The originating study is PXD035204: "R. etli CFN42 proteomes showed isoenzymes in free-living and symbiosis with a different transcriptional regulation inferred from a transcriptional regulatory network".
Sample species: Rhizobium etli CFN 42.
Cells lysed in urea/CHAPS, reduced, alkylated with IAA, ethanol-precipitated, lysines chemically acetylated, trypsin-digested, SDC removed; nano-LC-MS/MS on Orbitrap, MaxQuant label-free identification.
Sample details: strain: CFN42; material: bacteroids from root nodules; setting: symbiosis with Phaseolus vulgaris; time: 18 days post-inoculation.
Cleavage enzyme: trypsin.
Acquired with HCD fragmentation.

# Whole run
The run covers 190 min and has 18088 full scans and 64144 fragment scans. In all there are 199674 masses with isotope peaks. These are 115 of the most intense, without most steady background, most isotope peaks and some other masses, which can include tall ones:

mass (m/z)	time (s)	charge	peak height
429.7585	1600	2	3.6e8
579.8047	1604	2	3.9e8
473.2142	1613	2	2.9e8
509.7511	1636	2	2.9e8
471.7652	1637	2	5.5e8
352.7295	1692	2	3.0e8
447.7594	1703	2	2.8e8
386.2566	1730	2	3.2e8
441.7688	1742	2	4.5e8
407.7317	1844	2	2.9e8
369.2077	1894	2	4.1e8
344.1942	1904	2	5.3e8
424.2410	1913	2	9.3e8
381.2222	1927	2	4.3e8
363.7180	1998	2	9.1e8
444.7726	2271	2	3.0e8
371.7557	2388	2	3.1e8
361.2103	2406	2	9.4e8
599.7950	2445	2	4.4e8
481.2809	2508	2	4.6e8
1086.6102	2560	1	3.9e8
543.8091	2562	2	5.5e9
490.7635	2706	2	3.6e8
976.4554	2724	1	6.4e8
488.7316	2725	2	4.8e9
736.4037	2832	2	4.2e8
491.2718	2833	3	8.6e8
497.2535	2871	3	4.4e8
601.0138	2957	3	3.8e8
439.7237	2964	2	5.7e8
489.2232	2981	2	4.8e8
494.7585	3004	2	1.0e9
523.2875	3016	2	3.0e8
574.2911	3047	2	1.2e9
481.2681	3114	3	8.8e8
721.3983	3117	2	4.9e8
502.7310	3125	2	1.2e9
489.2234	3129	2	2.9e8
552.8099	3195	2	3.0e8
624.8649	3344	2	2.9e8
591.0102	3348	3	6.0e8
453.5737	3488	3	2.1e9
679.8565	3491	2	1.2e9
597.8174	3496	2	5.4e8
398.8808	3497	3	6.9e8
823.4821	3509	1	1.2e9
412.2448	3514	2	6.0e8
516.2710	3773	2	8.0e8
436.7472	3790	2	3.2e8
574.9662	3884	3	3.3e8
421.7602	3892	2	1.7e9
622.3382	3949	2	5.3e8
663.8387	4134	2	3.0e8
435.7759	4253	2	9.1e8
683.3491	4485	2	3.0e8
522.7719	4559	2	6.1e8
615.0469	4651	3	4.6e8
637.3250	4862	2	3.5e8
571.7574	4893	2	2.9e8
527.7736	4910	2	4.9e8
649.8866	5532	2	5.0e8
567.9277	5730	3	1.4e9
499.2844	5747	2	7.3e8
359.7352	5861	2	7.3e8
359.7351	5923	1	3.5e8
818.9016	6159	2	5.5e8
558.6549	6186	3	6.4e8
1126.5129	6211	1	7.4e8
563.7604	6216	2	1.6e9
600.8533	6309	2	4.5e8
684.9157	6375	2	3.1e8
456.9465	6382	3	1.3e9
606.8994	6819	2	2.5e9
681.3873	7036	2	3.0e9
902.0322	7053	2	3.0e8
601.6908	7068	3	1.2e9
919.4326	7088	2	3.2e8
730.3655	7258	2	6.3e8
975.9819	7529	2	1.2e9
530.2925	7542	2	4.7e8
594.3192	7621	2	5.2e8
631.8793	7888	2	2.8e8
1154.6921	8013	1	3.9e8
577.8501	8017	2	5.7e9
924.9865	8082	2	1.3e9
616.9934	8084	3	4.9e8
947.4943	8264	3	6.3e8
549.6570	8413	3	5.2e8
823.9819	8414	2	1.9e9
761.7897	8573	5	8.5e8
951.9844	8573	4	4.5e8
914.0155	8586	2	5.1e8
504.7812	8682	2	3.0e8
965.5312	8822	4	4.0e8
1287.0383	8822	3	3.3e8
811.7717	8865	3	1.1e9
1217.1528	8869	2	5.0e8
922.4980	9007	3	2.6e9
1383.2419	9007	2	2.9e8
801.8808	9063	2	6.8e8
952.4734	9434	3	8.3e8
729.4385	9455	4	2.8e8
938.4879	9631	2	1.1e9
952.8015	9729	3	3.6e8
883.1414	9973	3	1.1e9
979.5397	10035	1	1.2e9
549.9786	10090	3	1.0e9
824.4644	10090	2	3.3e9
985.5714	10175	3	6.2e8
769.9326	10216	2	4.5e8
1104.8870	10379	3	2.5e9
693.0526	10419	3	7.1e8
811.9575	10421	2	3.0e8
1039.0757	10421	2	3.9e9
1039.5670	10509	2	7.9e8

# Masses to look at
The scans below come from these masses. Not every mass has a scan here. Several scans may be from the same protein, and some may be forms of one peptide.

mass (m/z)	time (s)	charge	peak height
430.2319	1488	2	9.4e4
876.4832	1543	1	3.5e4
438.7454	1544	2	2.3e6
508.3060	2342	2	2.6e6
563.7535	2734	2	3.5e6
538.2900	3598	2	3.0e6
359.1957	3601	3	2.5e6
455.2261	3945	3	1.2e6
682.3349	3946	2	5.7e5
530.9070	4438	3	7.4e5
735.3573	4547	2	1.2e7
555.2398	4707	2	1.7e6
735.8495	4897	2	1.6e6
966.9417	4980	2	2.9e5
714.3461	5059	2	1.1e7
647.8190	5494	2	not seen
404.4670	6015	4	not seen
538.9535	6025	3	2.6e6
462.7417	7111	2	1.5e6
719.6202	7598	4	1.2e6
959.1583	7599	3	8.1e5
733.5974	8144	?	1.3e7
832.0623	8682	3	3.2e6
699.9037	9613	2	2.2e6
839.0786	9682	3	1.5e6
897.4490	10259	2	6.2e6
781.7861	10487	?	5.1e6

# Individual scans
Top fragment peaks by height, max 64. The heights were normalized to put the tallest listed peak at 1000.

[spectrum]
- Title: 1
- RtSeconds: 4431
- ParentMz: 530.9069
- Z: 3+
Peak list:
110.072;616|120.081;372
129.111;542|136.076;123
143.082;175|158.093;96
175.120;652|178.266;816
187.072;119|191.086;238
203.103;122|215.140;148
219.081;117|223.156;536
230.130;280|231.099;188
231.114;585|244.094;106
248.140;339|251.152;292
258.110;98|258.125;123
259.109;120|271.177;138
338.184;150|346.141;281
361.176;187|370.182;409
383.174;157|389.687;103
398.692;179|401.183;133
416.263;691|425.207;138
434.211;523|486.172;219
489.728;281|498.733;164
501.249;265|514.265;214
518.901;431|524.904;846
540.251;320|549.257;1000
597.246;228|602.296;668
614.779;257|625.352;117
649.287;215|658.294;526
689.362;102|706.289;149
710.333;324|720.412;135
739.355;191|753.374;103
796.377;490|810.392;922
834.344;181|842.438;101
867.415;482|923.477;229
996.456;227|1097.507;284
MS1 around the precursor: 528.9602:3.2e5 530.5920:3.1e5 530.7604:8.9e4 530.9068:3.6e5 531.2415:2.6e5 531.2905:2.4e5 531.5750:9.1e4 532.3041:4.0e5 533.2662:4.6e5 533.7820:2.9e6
Best hit: QFSMTEAGHTYYR, probability 99%
Fragment assignments:
175.12 → y1
338.18 → y2
501.25 → y3
602.30 → y4
739.36 → y5
370.18 → y5^2+
796.38 → y6
398.69 → y6^2+
867.42 → y7
434.21 → y7^2+
996.46 → y8
498.73 → y8^2+
1097.51 → y9
549.26 → y9^2+
614.78 → y10^2+
658.29 → y11^2+
158.09 → y1-17
361.18 → y5-18^2+
389.69 → y6-18^2+
425.21 → y7-18^2+
489.73 → y8-18^2+
540.25 → y9-18^2+
649.29 → y11-18^2+
258.13 → b2-18
259.11 → b2-17
346.14 → b3-17
706.29 → b6-18
834.34 → b8-18
248.14 → a2
524.90 → p-18^3+
191.09 → int. SM-28
203.10 → int. TE-28
219.08 → int. SM
231.10 → int. TE
258.11 → int. EAG
110.07 → imm. H
120.08 → imm. F
136.08 → imm. Y

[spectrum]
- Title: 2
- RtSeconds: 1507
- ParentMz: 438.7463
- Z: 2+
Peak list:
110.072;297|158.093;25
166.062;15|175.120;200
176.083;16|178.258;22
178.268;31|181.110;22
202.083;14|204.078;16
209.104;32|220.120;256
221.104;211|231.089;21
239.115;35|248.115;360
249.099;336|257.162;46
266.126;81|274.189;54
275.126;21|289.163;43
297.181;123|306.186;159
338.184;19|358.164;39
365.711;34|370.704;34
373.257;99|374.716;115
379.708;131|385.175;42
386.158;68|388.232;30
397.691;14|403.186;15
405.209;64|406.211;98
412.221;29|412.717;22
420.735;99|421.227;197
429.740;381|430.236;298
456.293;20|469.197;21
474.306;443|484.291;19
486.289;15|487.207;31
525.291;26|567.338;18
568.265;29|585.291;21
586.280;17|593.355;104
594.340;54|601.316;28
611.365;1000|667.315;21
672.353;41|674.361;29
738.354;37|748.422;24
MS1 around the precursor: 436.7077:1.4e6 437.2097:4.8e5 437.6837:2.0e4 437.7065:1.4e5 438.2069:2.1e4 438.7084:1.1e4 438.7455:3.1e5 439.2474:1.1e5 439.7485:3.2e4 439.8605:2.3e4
Best hit: QHHTVVR, probability 99%
Fragment assignments:
175.12 → y1
274.19 → y2
373.26 → y3
474.31 → y4
611.37 → y5
306.19 → y5^2+
748.42 → y6
374.72 → y6^2+
266.13 → b2
403.19 → b3
158.09 → y1-17
257.16 → y2-17
456.29 → y4-18
593.36 → y5-18
594.34 → y5-17
297.18 → y5-18^2+
365.71 → y6-18^2+
248.12 → b2-18
249.10 → b2-17
385.18 → b3-18
386.16 → b3-17
487.21 → b4-17
585.29 → b5-18
586.28 → b5-17
429.74 → p-18^2+
430.24 → p-17^2+
221.10 → int. HT-18
239.12 → int. HT
275.13 → int. HH
338.18 → int. HTV
110.07 → imm. H

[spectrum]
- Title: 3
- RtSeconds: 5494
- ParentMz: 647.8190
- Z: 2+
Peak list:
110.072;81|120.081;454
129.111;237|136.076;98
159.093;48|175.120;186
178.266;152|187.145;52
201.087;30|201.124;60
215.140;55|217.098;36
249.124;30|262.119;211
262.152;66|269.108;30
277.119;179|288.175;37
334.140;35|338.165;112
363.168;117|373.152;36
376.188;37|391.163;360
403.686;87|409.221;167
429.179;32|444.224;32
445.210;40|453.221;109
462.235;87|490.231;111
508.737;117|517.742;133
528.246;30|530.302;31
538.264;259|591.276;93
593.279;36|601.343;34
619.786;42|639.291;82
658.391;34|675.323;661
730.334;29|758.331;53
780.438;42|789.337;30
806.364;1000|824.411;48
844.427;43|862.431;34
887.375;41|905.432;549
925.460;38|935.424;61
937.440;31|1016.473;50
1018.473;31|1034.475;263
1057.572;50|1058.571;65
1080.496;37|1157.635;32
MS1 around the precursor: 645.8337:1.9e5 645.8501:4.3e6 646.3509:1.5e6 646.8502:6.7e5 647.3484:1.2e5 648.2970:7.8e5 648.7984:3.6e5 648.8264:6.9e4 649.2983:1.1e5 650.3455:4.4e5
Best hit: unassigned
A peptide near this m/z would explain some peaks: GGFEVMHEFSR, 2+, precursor 648.30. Ions: y1 175.12, b3 262.12, y2 262.15, b4 391.16, y3 409.22, b5 490.23, y4 538.26, y5 675.32, b7 758.33, y6 806.36, b8 887.38, y7 905.43, y8 1034.48

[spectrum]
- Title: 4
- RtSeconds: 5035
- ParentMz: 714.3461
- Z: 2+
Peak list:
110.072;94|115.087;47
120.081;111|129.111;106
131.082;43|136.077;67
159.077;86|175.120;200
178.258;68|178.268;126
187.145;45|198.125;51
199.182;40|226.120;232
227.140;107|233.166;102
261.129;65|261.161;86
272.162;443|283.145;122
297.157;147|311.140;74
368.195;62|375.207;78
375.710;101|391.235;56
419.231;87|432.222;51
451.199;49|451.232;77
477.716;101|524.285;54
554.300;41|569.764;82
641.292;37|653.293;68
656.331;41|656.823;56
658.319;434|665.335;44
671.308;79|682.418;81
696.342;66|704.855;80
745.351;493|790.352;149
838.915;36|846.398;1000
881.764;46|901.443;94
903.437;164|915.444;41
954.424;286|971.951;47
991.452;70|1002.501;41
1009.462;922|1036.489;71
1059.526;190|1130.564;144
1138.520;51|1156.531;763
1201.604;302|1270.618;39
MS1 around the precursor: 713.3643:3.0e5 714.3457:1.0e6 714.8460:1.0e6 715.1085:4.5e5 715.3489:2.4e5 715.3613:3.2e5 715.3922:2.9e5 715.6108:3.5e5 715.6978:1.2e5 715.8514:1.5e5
Best hit: SAIFYTSPEQER, probability 99%
Fragment assignments:
175.12 → y1
432.22 → y3
658.32 → y5
745.35 → y6
846.40 → y7
1009.46 → y8
1156.53 → y9
159.08 → b2
272.16 → b3
419.23 → b4
641.29 → y5-17
991.45 → y8-18
1138.52 → y9-18
569.76 → y9-18^2+
665.34 → b6-18
131.08 → a2
391.24 → a4
233.17 → int. IF-28
261.16 → int. IF
283.15 → int. FY-28
311.14 → int. FY
120.08 → imm. F
136.08 → imm. Y

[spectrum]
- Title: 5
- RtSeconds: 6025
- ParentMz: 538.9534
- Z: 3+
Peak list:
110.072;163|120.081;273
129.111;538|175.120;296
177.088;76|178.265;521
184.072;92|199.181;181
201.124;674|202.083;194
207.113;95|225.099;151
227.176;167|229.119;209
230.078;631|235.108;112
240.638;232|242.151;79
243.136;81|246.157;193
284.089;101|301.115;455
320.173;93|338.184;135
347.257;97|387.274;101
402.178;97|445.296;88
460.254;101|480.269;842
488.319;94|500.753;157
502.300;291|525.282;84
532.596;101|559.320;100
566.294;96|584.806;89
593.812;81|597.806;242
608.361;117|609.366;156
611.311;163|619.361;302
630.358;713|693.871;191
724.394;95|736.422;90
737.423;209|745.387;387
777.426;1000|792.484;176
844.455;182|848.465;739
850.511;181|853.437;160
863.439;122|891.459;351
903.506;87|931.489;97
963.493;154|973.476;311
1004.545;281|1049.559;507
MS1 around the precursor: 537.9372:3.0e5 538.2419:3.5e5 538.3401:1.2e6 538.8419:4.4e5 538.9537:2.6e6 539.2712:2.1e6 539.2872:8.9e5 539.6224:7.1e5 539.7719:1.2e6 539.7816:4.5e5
Best hit: DLLSHPVEIMPHAR, probability 99%
Fragment assignments:
175.12 → y1
246.16 → y2
480.27 → y4
240.64 → y4^2+
611.31 → y5
724.39 → y6
853.44 → y7
1049.56 → y9
525.28 → y9^2+
593.81 → y10^2+
693.87 → y12^2+
229.12 → b2
566.29 → b5
891.46 → b8
1004.55 → b9
584.81 → y10-18^2+
201.12 → a2
320.17 → int. LSH-18
338.18 → int. LSH
110.07 → imm. H
Probably mixed in: NDAFQDLVR, 2+, precursor 539.27. Ions: b2 230.08, b3 301.12, y3 387.27, y4 502.30, y5 630.36, y6 777.43, y7 848.47, y8 963.49

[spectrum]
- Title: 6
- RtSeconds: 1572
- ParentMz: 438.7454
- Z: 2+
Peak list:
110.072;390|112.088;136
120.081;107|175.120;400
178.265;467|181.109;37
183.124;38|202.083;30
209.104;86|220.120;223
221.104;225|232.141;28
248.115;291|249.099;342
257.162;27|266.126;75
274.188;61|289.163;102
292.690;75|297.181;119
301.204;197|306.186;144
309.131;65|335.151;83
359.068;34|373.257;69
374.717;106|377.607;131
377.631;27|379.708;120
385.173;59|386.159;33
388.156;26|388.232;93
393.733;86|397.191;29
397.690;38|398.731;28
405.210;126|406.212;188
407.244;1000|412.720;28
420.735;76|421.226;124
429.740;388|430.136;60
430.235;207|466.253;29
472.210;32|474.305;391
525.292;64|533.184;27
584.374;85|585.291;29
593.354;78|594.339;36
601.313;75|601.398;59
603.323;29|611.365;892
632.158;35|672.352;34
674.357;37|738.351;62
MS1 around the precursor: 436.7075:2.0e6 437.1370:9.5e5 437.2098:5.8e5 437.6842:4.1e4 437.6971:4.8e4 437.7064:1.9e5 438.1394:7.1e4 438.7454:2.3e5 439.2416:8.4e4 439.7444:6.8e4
Same precursor as scan 2. The peaks in common include that scan's b2, y1, y2, y3, y4, y5, y5^2+ and y6^2+.
Best hit: QHHTVVR, probability 99%
Fragment assignments:
175.12 → y1
274.19 → y2
373.26 → y3
474.31 → y4
611.37 → y5
306.19 → y5^2+
374.72 → y6^2+
266.13 → b2
257.16 → y2-17
593.35 → y5-18
594.34 → y5-17
297.18 → y5-18^2+
248.12 → b2-18
249.10 → b2-17
385.17 → b3-18
386.16 → b3-17
585.29 → b5-18
429.74 → p-18^2+
430.24 → p-17^2+
110.07 → imm. H
112.09 → imm. R-17

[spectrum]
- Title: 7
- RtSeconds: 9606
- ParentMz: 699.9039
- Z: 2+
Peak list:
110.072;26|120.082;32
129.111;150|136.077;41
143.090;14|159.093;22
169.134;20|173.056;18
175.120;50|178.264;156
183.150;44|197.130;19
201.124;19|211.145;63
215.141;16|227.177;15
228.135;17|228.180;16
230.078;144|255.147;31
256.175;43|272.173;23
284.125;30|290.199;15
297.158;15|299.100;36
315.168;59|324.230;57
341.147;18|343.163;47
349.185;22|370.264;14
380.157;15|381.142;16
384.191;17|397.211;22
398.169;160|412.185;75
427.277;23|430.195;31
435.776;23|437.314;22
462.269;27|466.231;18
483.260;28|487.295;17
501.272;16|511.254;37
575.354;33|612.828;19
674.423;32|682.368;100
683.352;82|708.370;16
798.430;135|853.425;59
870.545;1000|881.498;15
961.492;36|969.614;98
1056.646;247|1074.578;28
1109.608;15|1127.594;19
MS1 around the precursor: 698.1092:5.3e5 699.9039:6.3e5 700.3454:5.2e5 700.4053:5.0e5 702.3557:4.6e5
Best hit: DGGLSVPVVILSSR, probability 99%
Fragment assignments:
175.12 → y1
349.19 → y3
462.27 → y4
575.35 → y5
674.42 → y6
870.55 → y8
435.78 → y8^2+
969.61 → y9
1056.65 → y10
173.06 → b2
230.08 → b3
343.16 → b4
430.20 → b5
412.19 → b5-18
511.25 → b6-18
315.17 → a4
169.13 → int. VP-28
197.13 → int. VP
201.12 → int. LS
227.18 → int. IL
228.14 → int. GGL

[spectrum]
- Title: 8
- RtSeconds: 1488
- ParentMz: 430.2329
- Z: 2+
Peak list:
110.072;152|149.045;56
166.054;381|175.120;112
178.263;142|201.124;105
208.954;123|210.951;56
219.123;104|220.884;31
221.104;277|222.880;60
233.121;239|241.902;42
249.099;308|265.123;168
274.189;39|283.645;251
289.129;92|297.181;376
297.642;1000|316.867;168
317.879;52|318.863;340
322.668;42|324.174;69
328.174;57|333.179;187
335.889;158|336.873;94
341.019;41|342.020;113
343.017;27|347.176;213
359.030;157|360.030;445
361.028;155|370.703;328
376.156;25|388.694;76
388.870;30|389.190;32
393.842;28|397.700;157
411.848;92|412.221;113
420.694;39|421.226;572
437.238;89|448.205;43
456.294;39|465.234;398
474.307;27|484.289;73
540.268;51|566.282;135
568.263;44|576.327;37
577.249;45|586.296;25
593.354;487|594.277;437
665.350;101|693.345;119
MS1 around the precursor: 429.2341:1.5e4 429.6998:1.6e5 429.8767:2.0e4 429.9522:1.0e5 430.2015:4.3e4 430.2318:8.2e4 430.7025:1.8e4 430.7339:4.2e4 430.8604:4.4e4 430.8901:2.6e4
Relative to scan 6, the neutral mass is about 17.03 Da lighter. The peaks in common include that scan's y1, y2 and y4. Moved by the same mass: that scan's b2 to 249.10.
Best hit: [Gln->pyro-Glu]-QHHTVVR, probability 90%
Fragment assignments:
175.12 → y1
274.19 → y2
474.31 → y4
249.10 → b2
456.29 → y4-18
593.35 → y5-18
297.18 → y5-18^2+
568.26 → b5-18
221.10 → a2
421.23 → p-18^2+
110.07 → imm. H

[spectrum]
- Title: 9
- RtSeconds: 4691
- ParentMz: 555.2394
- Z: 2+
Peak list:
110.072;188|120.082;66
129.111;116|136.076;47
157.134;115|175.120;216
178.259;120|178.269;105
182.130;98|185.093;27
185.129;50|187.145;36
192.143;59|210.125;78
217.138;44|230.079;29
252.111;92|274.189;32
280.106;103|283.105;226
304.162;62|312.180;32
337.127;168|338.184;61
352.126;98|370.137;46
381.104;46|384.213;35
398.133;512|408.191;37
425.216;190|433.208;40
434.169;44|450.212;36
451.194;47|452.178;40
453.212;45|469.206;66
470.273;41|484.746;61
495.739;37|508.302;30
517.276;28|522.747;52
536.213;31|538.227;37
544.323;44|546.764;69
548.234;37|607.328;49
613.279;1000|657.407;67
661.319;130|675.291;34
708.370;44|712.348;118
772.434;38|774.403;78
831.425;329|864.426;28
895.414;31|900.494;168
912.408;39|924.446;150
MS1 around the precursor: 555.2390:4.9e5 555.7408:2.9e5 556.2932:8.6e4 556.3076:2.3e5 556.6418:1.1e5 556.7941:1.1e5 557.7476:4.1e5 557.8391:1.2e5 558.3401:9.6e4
Best hit: [Gln->pyro-Glu]-QGNDVGMSYR, probability 99%
Fragment assignments:
175.12 → y1
338.18 → y2
425.22 → y3
613.28 → y5
712.35 → y6
283.11 → b3
398.13 → b4
408.19 → y3-17
381.10 → b4-17
536.21 → b6-18
370.14 → a4
136.08 → imm. Y

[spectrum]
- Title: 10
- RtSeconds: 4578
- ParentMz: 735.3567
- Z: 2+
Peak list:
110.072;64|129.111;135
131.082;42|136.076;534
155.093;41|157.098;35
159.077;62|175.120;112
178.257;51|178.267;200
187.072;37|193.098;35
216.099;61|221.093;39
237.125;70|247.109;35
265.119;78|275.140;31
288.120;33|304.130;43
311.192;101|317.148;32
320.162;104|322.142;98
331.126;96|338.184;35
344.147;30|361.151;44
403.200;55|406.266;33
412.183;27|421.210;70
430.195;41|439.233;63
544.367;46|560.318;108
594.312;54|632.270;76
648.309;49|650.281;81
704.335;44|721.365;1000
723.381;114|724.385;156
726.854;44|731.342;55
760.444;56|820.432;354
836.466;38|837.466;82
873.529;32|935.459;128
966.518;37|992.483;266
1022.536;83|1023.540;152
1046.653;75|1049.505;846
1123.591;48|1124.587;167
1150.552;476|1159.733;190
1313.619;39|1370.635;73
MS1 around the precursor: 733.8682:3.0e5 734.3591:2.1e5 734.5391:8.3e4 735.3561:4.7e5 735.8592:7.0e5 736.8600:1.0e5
Best hit: VGYTGGDVPNATYR, probability 99%
Fragment assignments:
175.12 → y1
338.18 → y2
439.23 → y3
721.37 → y6
820.43 → y7
935.46 → y8
992.48 → y9
1049.51 → y10
1150.55 → y11
1313.62 → y12
1370.64 → y13
157.10 → b2
320.16 → b3
421.21 → b4
650.28 → b7
704.34 → y6-17
648.31 → y12-18^2+
403.20 → b4-18
632.27 → b7-18
731.34 → b8-18
131.08 → int. TG-28
159.08 → int. TG
193.10 → int. GY-28
216.10 → int. TGG
221.09 → int. GY
237.13 → int. YT-28
247.11 → int. YT-18
265.12 → int. YT
304.13 → int. GYT-18
322.14 → int. GYT
331.13 → int. TGGD
136.08 → imm. Y

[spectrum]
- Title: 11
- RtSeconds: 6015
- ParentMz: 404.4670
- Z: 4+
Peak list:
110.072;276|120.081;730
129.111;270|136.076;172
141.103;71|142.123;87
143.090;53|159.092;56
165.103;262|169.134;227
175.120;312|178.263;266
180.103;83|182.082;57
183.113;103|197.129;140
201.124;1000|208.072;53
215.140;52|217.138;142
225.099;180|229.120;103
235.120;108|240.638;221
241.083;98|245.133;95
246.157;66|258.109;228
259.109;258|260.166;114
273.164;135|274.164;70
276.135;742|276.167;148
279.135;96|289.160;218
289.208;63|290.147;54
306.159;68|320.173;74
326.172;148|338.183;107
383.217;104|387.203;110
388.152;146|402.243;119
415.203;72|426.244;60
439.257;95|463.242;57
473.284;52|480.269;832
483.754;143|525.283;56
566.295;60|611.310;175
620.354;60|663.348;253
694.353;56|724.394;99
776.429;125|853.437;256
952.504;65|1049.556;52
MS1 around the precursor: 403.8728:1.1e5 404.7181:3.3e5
Same neutral mass as scan 5, at another charge and at about the same time. Shared peaks include that scan's y2, y4, y4^2+, y5, y6, y7, y9 and y9^2+.
Best hit: DLLSHPVEIMPHAR, probability 99%
Fragment assignments:
175.12 → y1
246.16 → y2
383.22 → y3
480.27 → y4
240.64 → y4^2+
611.31 → y5
306.16 → y5^2+
724.39 → y6
853.44 → y7
952.50 → y8
1049.56 → y9
525.28 → y9^2+
229.12 → b2
566.30 → b5
663.35 → b6
463.24 → y4-17
201.12 → a2
320.17 → int. LSH-18
326.17 → int. PVE
338.18 → int. LSH
439.26 → int. PVEI
110.07 → imm. H

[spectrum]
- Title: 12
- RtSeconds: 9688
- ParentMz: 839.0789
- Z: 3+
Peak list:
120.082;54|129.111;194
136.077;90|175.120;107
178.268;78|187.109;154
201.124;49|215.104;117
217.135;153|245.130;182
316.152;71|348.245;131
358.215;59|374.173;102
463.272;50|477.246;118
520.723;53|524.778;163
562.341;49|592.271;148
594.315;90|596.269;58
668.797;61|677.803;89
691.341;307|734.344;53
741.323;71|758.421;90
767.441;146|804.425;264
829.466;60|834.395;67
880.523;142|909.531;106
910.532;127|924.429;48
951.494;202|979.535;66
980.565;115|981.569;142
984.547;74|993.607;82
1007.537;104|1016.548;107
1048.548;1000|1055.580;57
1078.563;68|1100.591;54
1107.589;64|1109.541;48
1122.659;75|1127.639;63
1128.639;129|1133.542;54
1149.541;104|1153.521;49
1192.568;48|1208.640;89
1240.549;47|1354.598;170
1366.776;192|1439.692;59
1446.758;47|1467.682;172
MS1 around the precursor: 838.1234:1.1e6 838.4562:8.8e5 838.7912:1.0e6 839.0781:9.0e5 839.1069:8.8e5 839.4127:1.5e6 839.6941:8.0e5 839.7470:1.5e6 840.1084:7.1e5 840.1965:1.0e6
Best hit: YPDLDHPSDISNLPFIVDTNSR, probability 99%
Fragment assignments:
175.12 → y1
477.25 → y4
592.27 → y5
691.34 → y6
804.43 → y7
951.49 → y8
1048.55 → y9
524.78 → y9^2+
741.32 → b6
520.72 → b9^2+
1153.52 → b10
1240.55 → b11
1354.60 → b12
677.80 → b12^2+
1467.68 → b13
734.34 → b13^2+
668.80 → b12-18^2+
1439.69 → a13
187.11 → int. VD-28
201.12 → int. IS
215.10 → int. VD
217.14 → int. PF-28
245.13 → int. PF
316.15 → int. SDI
358.22 → int. LPF
120.08 → imm. F
136.08 → imm. Y

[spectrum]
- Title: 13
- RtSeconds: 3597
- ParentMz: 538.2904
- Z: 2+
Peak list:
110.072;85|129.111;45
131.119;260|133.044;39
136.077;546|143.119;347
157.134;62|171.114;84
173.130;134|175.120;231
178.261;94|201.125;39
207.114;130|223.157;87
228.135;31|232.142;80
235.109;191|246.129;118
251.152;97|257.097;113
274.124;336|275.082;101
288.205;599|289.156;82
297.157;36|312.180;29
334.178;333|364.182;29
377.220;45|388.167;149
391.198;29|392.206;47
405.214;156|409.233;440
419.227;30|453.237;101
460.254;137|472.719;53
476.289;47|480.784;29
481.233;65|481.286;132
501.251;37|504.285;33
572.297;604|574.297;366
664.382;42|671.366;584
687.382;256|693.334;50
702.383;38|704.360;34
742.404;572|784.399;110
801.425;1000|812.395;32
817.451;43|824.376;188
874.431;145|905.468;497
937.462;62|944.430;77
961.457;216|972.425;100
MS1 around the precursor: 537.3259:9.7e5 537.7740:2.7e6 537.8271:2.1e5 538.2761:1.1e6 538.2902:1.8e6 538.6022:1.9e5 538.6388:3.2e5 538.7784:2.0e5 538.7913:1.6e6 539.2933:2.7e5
Best hit: GIYAVYPHR, probability 99%
Fragment assignments:
175.12 → y1
312.18 → y2
409.23 → y3
572.30 → y4
671.37 → y5
742.40 → y6
905.47 → y7
453.24 → y7^2+
171.11 → b2
334.18 → b3
405.21 → b4
504.29 → b5
392.21 → y3-17
143.12 → a2
377.22 → a4
476.29 → a5
207.11 → int. YA-28
235.11 → int. YA
110.07 → imm. H
136.08 → imm. Y
Probably mixed in: LC[Carbamidomethyl]NLNGDIR, 2+, precursor 537.77. Ions: b2 274.12, y2 288.21, b3 388.17, y4 460.25, b4 501.25, y5 574.30, y6 687.38, y7 801.43, y8 961.46

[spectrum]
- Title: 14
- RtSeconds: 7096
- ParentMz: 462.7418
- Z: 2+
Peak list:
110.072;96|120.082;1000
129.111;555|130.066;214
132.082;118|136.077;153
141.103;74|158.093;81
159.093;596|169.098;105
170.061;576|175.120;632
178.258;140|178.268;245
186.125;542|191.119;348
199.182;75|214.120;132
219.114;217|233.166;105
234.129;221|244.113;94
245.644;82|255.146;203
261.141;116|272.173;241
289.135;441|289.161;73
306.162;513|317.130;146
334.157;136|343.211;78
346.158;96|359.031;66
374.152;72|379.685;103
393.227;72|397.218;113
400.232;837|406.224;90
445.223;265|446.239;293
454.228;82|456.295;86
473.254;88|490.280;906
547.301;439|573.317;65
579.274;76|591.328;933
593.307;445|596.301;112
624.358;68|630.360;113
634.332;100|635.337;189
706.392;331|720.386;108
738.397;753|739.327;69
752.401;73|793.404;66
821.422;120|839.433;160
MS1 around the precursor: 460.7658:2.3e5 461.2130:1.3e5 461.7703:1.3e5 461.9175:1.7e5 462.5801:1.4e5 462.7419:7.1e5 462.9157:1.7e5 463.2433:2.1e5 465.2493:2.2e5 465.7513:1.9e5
Best hit: WFTPAFR, probability 99%
Fragment assignments:
175.12 → y1
393.23 → y3
490.28 → y4
245.64 → y4^2+
591.33 → y5
738.40 → y6
334.16 → b2
158.09 → y1-17
473.25 → y4-17
573.32 → y5-18
720.39 → y6-18
306.16 → a2
454.23 → p-17^2+
120.08 → imm. F
159.09 → imm. W

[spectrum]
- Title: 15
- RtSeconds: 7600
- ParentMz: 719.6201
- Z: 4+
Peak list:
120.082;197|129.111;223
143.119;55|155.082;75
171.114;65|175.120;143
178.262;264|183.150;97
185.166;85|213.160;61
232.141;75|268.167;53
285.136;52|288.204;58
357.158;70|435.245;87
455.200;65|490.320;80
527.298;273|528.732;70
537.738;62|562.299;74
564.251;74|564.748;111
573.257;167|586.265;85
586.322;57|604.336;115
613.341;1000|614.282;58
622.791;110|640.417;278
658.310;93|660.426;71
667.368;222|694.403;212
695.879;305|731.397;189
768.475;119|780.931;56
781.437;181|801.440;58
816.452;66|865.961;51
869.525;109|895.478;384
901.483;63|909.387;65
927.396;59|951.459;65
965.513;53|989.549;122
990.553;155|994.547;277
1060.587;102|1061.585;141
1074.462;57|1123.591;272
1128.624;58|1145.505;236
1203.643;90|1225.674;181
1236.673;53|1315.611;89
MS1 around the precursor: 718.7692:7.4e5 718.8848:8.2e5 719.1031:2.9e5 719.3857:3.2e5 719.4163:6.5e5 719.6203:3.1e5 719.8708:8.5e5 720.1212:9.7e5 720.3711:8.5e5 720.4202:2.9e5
Best hit: FHNPDNTTFAVAVAGPIEVNSPHATLR, probability 99%
Fragment assignments:
175.12 → y1
288.20 → y2
694.40 → y6
232.14 → y6^3+
781.44 → y7
895.48 → y8
994.55 → y9
1123.59 → y10
562.30 → y10^2+
1236.67 → y11
667.37 → y12^2+
695.88 → y13^2+
731.40 → y14^2+
780.93 → y15^2+
816.45 → y16^2+
285.14 → b2
927.40 → b8
1074.46 → b9
537.74 → b9^2+
1145.51 → b10
573.26 → b10^2+
622.79 → b11^2+
1315.61 → b12
658.31 → b12^2+
909.39 → b8-18
455.20 → b8-18^2+
528.73 → b9-18^2+
564.25 → b10-18^2+
564.75 → b10-17^2+
614.28 → b11-17^2+
143.12 → int. AV-28
155.08 → int. GP
171.11 → int. AV
268.17 → int. GPI
120.08 → imm. F

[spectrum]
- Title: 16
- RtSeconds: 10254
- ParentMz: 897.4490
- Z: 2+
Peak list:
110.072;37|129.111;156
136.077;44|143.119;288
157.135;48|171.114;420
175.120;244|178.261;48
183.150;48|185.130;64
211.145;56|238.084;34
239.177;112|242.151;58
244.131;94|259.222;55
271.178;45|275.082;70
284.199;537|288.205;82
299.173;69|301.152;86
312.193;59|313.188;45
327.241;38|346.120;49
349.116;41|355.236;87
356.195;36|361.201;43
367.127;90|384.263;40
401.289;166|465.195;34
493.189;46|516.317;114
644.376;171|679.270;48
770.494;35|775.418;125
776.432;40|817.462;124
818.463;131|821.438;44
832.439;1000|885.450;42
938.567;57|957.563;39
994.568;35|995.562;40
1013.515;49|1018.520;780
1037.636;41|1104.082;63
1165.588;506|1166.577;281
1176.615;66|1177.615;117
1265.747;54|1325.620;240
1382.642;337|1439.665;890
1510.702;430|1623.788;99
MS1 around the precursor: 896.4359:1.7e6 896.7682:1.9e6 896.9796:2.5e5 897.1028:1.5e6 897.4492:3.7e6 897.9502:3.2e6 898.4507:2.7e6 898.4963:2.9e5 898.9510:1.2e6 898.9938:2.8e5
Best hit: AVLAGGC[Carbamidomethyl]FWGMQDLIR, probability 99%
Fragment assignments:
175.12 → y1
288.21 → y2
401.29 → y3
516.32 → y4
644.38 → y5
775.42 → y6
832.44 → y7
1018.52 → y8
1165.59 → y9
1325.62 → y10
1382.64 → y11
1439.67 → y12
1510.70 → y13
1623.79 → y14
171.11 → b2
284.20 → b3
355.24 → b4
271.18 → y2-17
384.26 → y3-17
143.12 → a2
327.24 → a4
157.14 → int. LA-28
185.13 → int. LA
242.15 → int. LAG
275.08 → int. GGC[Carbamidomethyl]
299.17 → int. LAGG
346.12 → int. AGGC[Carbamidomethyl]

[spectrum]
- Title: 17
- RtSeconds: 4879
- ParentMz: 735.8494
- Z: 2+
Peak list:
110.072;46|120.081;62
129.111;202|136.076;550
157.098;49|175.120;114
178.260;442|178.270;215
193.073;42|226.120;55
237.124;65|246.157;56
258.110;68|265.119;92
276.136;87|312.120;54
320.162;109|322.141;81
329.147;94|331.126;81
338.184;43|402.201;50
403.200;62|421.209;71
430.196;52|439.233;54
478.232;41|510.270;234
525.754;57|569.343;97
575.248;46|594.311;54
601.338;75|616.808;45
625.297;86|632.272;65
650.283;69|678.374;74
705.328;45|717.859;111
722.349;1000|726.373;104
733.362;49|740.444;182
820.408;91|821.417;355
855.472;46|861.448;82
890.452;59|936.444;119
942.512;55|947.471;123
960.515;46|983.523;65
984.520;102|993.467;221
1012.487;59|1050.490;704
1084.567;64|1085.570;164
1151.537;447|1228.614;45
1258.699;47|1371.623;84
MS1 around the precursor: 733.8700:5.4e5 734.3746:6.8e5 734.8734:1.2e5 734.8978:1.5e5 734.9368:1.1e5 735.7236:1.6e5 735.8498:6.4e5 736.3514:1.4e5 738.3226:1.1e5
Compared with scan 10, the neutral mass is about 0.99 Da heavier. Shared peaks include scan 10's b2, b3, b4, b7, y1, y2 and y3. Moved by the same mass: scan 10's y6 to 722.35, y7 to 821.42, y8 to 936.44, y9 to 993.47, y10 to 1050.49.
Best hit: VGYTGGDVPN[Deamidated]ATYR, probability 99%
Fragment assignments:
175.12 → y1
338.18 → y2
439.23 → y3
510.27 → y4
625.30 → y5
722.35 → y6
821.42 → y7
936.44 → y8
993.47 → y9
1050.49 → y10
525.75 → y10^2+
1151.54 → y11
1371.62 → y13
157.10 → b2
320.16 → b3
421.21 → b4
478.23 → b5
650.28 → b7
705.33 → y6-17
403.20 → b4-18
632.27 → b7-18
237.12 → int. YT-28
265.12 → int. YT
322.14 → int. GYT
329.15 → int. GGDV
331.13 → int. TGGD
136.08 → imm. Y

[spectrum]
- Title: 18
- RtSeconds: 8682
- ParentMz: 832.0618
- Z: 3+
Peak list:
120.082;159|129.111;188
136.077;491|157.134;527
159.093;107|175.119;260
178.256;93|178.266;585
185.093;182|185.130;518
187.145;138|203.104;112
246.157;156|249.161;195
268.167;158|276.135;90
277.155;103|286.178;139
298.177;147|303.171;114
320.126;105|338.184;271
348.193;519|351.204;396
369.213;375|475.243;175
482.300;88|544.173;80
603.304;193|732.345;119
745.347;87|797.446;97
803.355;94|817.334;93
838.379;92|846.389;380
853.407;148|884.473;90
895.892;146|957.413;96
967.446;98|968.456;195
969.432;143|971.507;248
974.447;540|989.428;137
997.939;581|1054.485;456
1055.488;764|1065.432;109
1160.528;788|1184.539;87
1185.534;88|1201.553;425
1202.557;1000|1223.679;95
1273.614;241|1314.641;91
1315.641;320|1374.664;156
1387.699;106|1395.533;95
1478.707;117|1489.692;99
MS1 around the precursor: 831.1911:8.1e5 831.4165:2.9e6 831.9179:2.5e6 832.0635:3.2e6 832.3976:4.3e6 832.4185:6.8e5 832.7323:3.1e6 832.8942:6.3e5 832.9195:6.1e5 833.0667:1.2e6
Best hit: ALTTIGFDADDTLWQNEQHYR, probability 99%
Fragment assignments:
175.12 → y1
338.18 → y2
475.24 → y3
603.30 → y4
732.35 → y5
846.39 → y6
974.45 → y7
1160.53 → y8
1273.61 → y9
1374.66 → y10
1489.69 → y11
745.35 → y11^2+
838.38 → y13^2+
895.89 → y14^2+
969.43 → y15^2+
997.94 → y16^2+
1054.49 → y17^2+
185.13 → b2
286.18 → b3
957.41 → y7-17
989.43 → y16-17^2+
268.17 → b3-18
369.21 → b4-18
482.30 → b5-18
157.13 → a2
185.09 → int. TT-18
203.10 → int. TT
320.13 → int. GFD
120.08 → imm. F
136.08 → imm. Y
159.09 → imm. W

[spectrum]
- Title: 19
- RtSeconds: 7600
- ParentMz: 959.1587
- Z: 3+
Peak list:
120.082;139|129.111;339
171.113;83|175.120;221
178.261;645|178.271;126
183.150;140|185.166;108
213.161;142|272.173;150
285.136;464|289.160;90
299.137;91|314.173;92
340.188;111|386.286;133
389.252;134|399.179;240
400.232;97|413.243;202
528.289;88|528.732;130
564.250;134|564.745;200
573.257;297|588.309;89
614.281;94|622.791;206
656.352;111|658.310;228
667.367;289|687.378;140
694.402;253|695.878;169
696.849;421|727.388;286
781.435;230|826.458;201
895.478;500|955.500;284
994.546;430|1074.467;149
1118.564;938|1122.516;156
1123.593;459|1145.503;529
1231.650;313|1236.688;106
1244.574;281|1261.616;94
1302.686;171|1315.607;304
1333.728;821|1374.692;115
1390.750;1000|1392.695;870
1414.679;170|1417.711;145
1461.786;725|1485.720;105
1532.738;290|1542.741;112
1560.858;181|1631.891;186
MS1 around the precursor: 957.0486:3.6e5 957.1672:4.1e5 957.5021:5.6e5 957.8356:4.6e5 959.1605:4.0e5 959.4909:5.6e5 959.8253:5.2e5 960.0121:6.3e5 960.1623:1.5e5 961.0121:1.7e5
The same neutral mass as scan 15, at another charge and at about the same time. The peaks in common include scan 15's y1, y6, y7, y8, y9, y10, y12^2+ and y13^2+.
Best hit: FHNPDNTTFAVAVAGPIEVNSPHATLR, probability 99%
Fragment assignments:
175.12 → y1
389.25 → y3
694.40 → y6
781.44 → y7
895.48 → y8
994.55 → y9
1123.59 → y10
1333.73 → y12
667.37 → y12^2+
1390.75 → y13
695.88 → y13^2+
1461.79 → y14
1560.86 → y15
1631.89 → y16
285.14 → b2
399.18 → b3
1074.47 → b9
1145.50 → b10
573.26 → b10^2+
1244.57 → b11
622.79 → b11^2+
1315.61 → b12
658.31 → b12^2+
1414.68 → b13
1485.72 → b14
1542.74 → b15
528.73 → b9-18^2+
564.25 → b10-18^2+
564.75 → b10-17^2+
614.28 → b11-17^2+
171.11 → int. AV
299.14 → int. NSP
340.19 → int. PIE
120.08 → imm. F

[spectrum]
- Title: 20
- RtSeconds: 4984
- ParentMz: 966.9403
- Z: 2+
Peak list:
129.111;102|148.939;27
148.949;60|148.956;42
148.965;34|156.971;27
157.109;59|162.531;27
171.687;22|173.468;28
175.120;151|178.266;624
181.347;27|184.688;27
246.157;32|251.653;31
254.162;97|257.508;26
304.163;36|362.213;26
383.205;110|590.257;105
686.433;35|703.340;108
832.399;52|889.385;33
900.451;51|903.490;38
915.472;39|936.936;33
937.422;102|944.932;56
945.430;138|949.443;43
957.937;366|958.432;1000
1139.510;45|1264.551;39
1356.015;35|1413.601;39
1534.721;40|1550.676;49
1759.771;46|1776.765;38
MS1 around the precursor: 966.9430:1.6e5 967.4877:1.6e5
Best hit: RPENTAYSGYC[Carbamidomethyl]NMLTR, probability 90%
Fragment assignments:
175.12 → y1
1264.55 → y10
1550.68 → y13
1776.77 → y15
254.16 → b2
383.21 → b3
832.40 → b7
1139.51 → b10
1413.60 → b12
157.11 → y1-18
957.94 → p-18^2+
958.43 → p-17^2+

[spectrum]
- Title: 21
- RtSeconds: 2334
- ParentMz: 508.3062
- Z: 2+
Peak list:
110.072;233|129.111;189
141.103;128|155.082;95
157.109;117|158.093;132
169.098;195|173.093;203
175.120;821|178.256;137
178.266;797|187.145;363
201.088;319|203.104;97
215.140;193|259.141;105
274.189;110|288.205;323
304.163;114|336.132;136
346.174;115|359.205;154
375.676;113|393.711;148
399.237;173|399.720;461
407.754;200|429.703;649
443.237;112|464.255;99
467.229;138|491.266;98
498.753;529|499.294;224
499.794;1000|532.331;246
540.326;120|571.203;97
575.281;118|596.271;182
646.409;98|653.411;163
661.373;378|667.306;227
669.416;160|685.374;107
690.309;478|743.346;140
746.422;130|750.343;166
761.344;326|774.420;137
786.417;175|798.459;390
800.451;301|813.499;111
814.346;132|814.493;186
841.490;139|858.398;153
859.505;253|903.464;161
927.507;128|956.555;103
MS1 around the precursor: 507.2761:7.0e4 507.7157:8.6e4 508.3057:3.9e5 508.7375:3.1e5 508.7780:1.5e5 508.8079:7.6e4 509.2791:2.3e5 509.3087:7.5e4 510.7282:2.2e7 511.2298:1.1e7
Best hit: RLNGVISTR, probability 99%
Fragment assignments:
175.12 → y1
746.42 → y7
859.51 → y8
540.33 → b5
653.41 → b6
841.49 → b8
157.11 → y1-18
158.09 → y1-17
259.14 → y2-17
346.17 → y3-17
813.50 → a8
499.29 → p-18^2+
499.79 → p-17^2+
Probably mixed in: AEM[Oxidation]AEYER, 2+, precursor 507.72. Ions: b2 201.09, y2 304.16, y3 467.23, y4 596.27, y5 667.31, y6 814.35

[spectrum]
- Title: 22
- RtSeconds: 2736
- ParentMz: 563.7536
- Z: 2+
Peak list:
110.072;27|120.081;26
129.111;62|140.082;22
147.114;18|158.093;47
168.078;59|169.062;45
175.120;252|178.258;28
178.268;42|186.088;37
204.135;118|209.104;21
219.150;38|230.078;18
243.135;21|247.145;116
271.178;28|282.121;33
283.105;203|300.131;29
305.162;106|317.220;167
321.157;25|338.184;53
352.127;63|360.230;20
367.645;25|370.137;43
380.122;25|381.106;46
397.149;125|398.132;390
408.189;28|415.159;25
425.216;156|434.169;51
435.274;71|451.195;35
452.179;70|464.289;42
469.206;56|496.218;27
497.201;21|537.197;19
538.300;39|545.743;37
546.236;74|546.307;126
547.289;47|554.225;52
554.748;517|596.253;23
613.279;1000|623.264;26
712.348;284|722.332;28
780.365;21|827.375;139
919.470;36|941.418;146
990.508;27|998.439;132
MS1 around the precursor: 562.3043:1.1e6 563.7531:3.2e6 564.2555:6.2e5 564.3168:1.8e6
Relative to scan 9, this peptide measures about 17.03 Da heavier. The peaks in common include scan 9's y1, y2, y3, y5 and y6. Shifted by that mass: scan 9's b3 to 300.13, b4 to 415.16.
Best hit: QGNDVGMSYR, probability 99%
Fragment assignments:
175.12 → y1
338.18 → y2
425.22 → y3
613.28 → y5
712.35 → y6
827.38 → y7
941.42 → y8
998.44 → y9
186.09 → b2
300.13 → b3
415.16 → b4
321.16 → y2-17
408.19 → y3-17
596.25 → y5-17
168.08 → b2-18
169.06 → b2-17
282.12 → b3-18
283.11 → b3-17
397.15 → b4-18
398.13 → b4-17
496.22 → b5-18
497.20 → b5-17
554.23 → b6-17
158.09 → a2
554.75 → p-18^2+
230.08 → int. ND

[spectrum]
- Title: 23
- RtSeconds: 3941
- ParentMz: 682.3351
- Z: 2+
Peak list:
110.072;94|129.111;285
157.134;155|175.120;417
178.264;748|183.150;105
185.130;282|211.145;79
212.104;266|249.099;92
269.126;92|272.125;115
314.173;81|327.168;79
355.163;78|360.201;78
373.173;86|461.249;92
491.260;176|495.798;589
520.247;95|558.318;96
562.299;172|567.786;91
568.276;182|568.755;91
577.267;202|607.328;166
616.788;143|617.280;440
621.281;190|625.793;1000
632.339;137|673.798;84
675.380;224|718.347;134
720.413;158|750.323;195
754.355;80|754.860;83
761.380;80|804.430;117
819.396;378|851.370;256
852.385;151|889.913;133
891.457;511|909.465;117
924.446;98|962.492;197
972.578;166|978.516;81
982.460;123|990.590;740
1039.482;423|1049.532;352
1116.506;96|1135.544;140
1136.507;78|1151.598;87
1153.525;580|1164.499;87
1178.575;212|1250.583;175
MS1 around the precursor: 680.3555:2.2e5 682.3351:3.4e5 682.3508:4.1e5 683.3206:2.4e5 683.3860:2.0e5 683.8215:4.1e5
Best hit: IPNGYTC[Carbamidomethyl]HFVR, probability 99%
Fragment assignments:
175.12 → y1
558.32 → y4
718.35 → y5
819.40 → y6
982.46 → y7
1039.48 → y8
520.25 → y8^2+
1153.53 → y9
577.27 → y9^2+
1250.58 → y10
625.79 → y10^2+
211.15 → b2
1136.51 → y9-17
568.76 → y9-17^2+
616.79 → y10-18^2+
617.28 → y10-17^2+
183.15 → a2
269.13 → int. PNG
110.07 → imm. H

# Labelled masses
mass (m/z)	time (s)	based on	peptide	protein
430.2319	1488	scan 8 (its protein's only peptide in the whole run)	[Gln->pyro-Glu]-QHHTVVR	rplU (rests on one peptide)
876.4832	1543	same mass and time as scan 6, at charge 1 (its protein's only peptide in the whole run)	QHHTVVR	rplU (rests on one peptide)
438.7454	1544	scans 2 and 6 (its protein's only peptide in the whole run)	QHHTVVR	rplU (rests on one peptide)
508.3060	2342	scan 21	RLNGVISTR	msrAb
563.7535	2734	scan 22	QGNDVGMSYR	msrAb
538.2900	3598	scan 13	GIYAVYPHR	HTH-type transcriptional regulator TtuA (Q2K451)
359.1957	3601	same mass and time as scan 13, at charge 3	GIYAVYPHR	HTH-type transcriptional regulator TtuA (Q2K451)
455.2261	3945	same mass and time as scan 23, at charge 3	IPNGYTC[Carbamidomethyl]HFVR	msrAb
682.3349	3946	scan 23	IPNGYTC[Carbamidomethyl]HFVR	msrAb
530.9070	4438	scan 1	QFSMTEAGHTYYR	HTH-type transcriptional regulator TtuA (Q2K451)
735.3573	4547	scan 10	VGYTGGDVPNATYR	msrAb
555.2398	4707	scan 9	[Gln->pyro-Glu]-QGNDVGMSYR	msrAb
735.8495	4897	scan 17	VGYTGGDVPN[Deamidated]ATYR	msrAb
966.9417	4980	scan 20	RPENTAYSGYC[Carbamidomethyl]NMLTR	pcaD
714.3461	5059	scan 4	SAIFYTSPEQER	msrAb
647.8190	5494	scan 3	unknown	-
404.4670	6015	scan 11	DLLSHPVEIMPHAR	Hydrolase, haloacid dehalogenase-like family protein (Q2KC08)
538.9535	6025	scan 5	DLLSHPVEIMPHAR	Hydrolase, haloacid dehalogenase-like family protein (Q2KC08)
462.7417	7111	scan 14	WFTPAFR	pcaD
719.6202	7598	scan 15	FHNPDNTTFAVAVAGPIEVNSPHATLR	HTH-type transcriptional regulator TtuA (Q2K451)
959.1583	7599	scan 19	FHNPDNTTFAVAVAGPIEVNSPHATLR	HTH-type transcriptional regulator TtuA (Q2K451)
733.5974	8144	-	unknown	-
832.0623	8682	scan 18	ALTTIGFDADDTLWQNEQHYR	Hydrolase, haloacid dehalogenase-like family protein (Q2KC08)
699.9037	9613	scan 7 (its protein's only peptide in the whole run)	DGGLSVPVVILSSR	kdpE (rests on one peptide)
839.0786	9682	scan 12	YPDLDHPSDISNLPFIVDTNSR	HTH-type transcriptional regulator TtuA (Q2K451)
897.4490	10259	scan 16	AVLAGGC[Carbamidomethyl]FWGMQDLIR	msrAb
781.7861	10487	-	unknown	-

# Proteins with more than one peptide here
- Scans 1, 12, 13, 15 and 19: 4 peptides of HTH-type transcriptional regulator TtuA (RHE_CH03630, Q2K451). These scans cover residues 100-112, 220-241, 248-274 and 312-320 of its 342 residues.
- Scans 4, 9, 10, 16, 17, 21, 22 and 23: 6 peptides of Peptide methionine sulfoxide reductase MsrA (msrAb, Q2K237). These scans cover residues 6-44, 83-104 and 147-157 of its 169 residues.
- Scans 5, 11 and 18: 2 peptides of Hydrolase, haloacid dehalogenase-like family protein (RHE_CH00817, Q2KC08). These scans cover residues 5-25 and 96-109 of its 234 residues.
- Scans 14 and 20: 2 peptides of Beta-ketoadipate enol-lactone hydrolase protein (pcaD, Q2K052). These scans cover residues 154-176 of its 269 residues.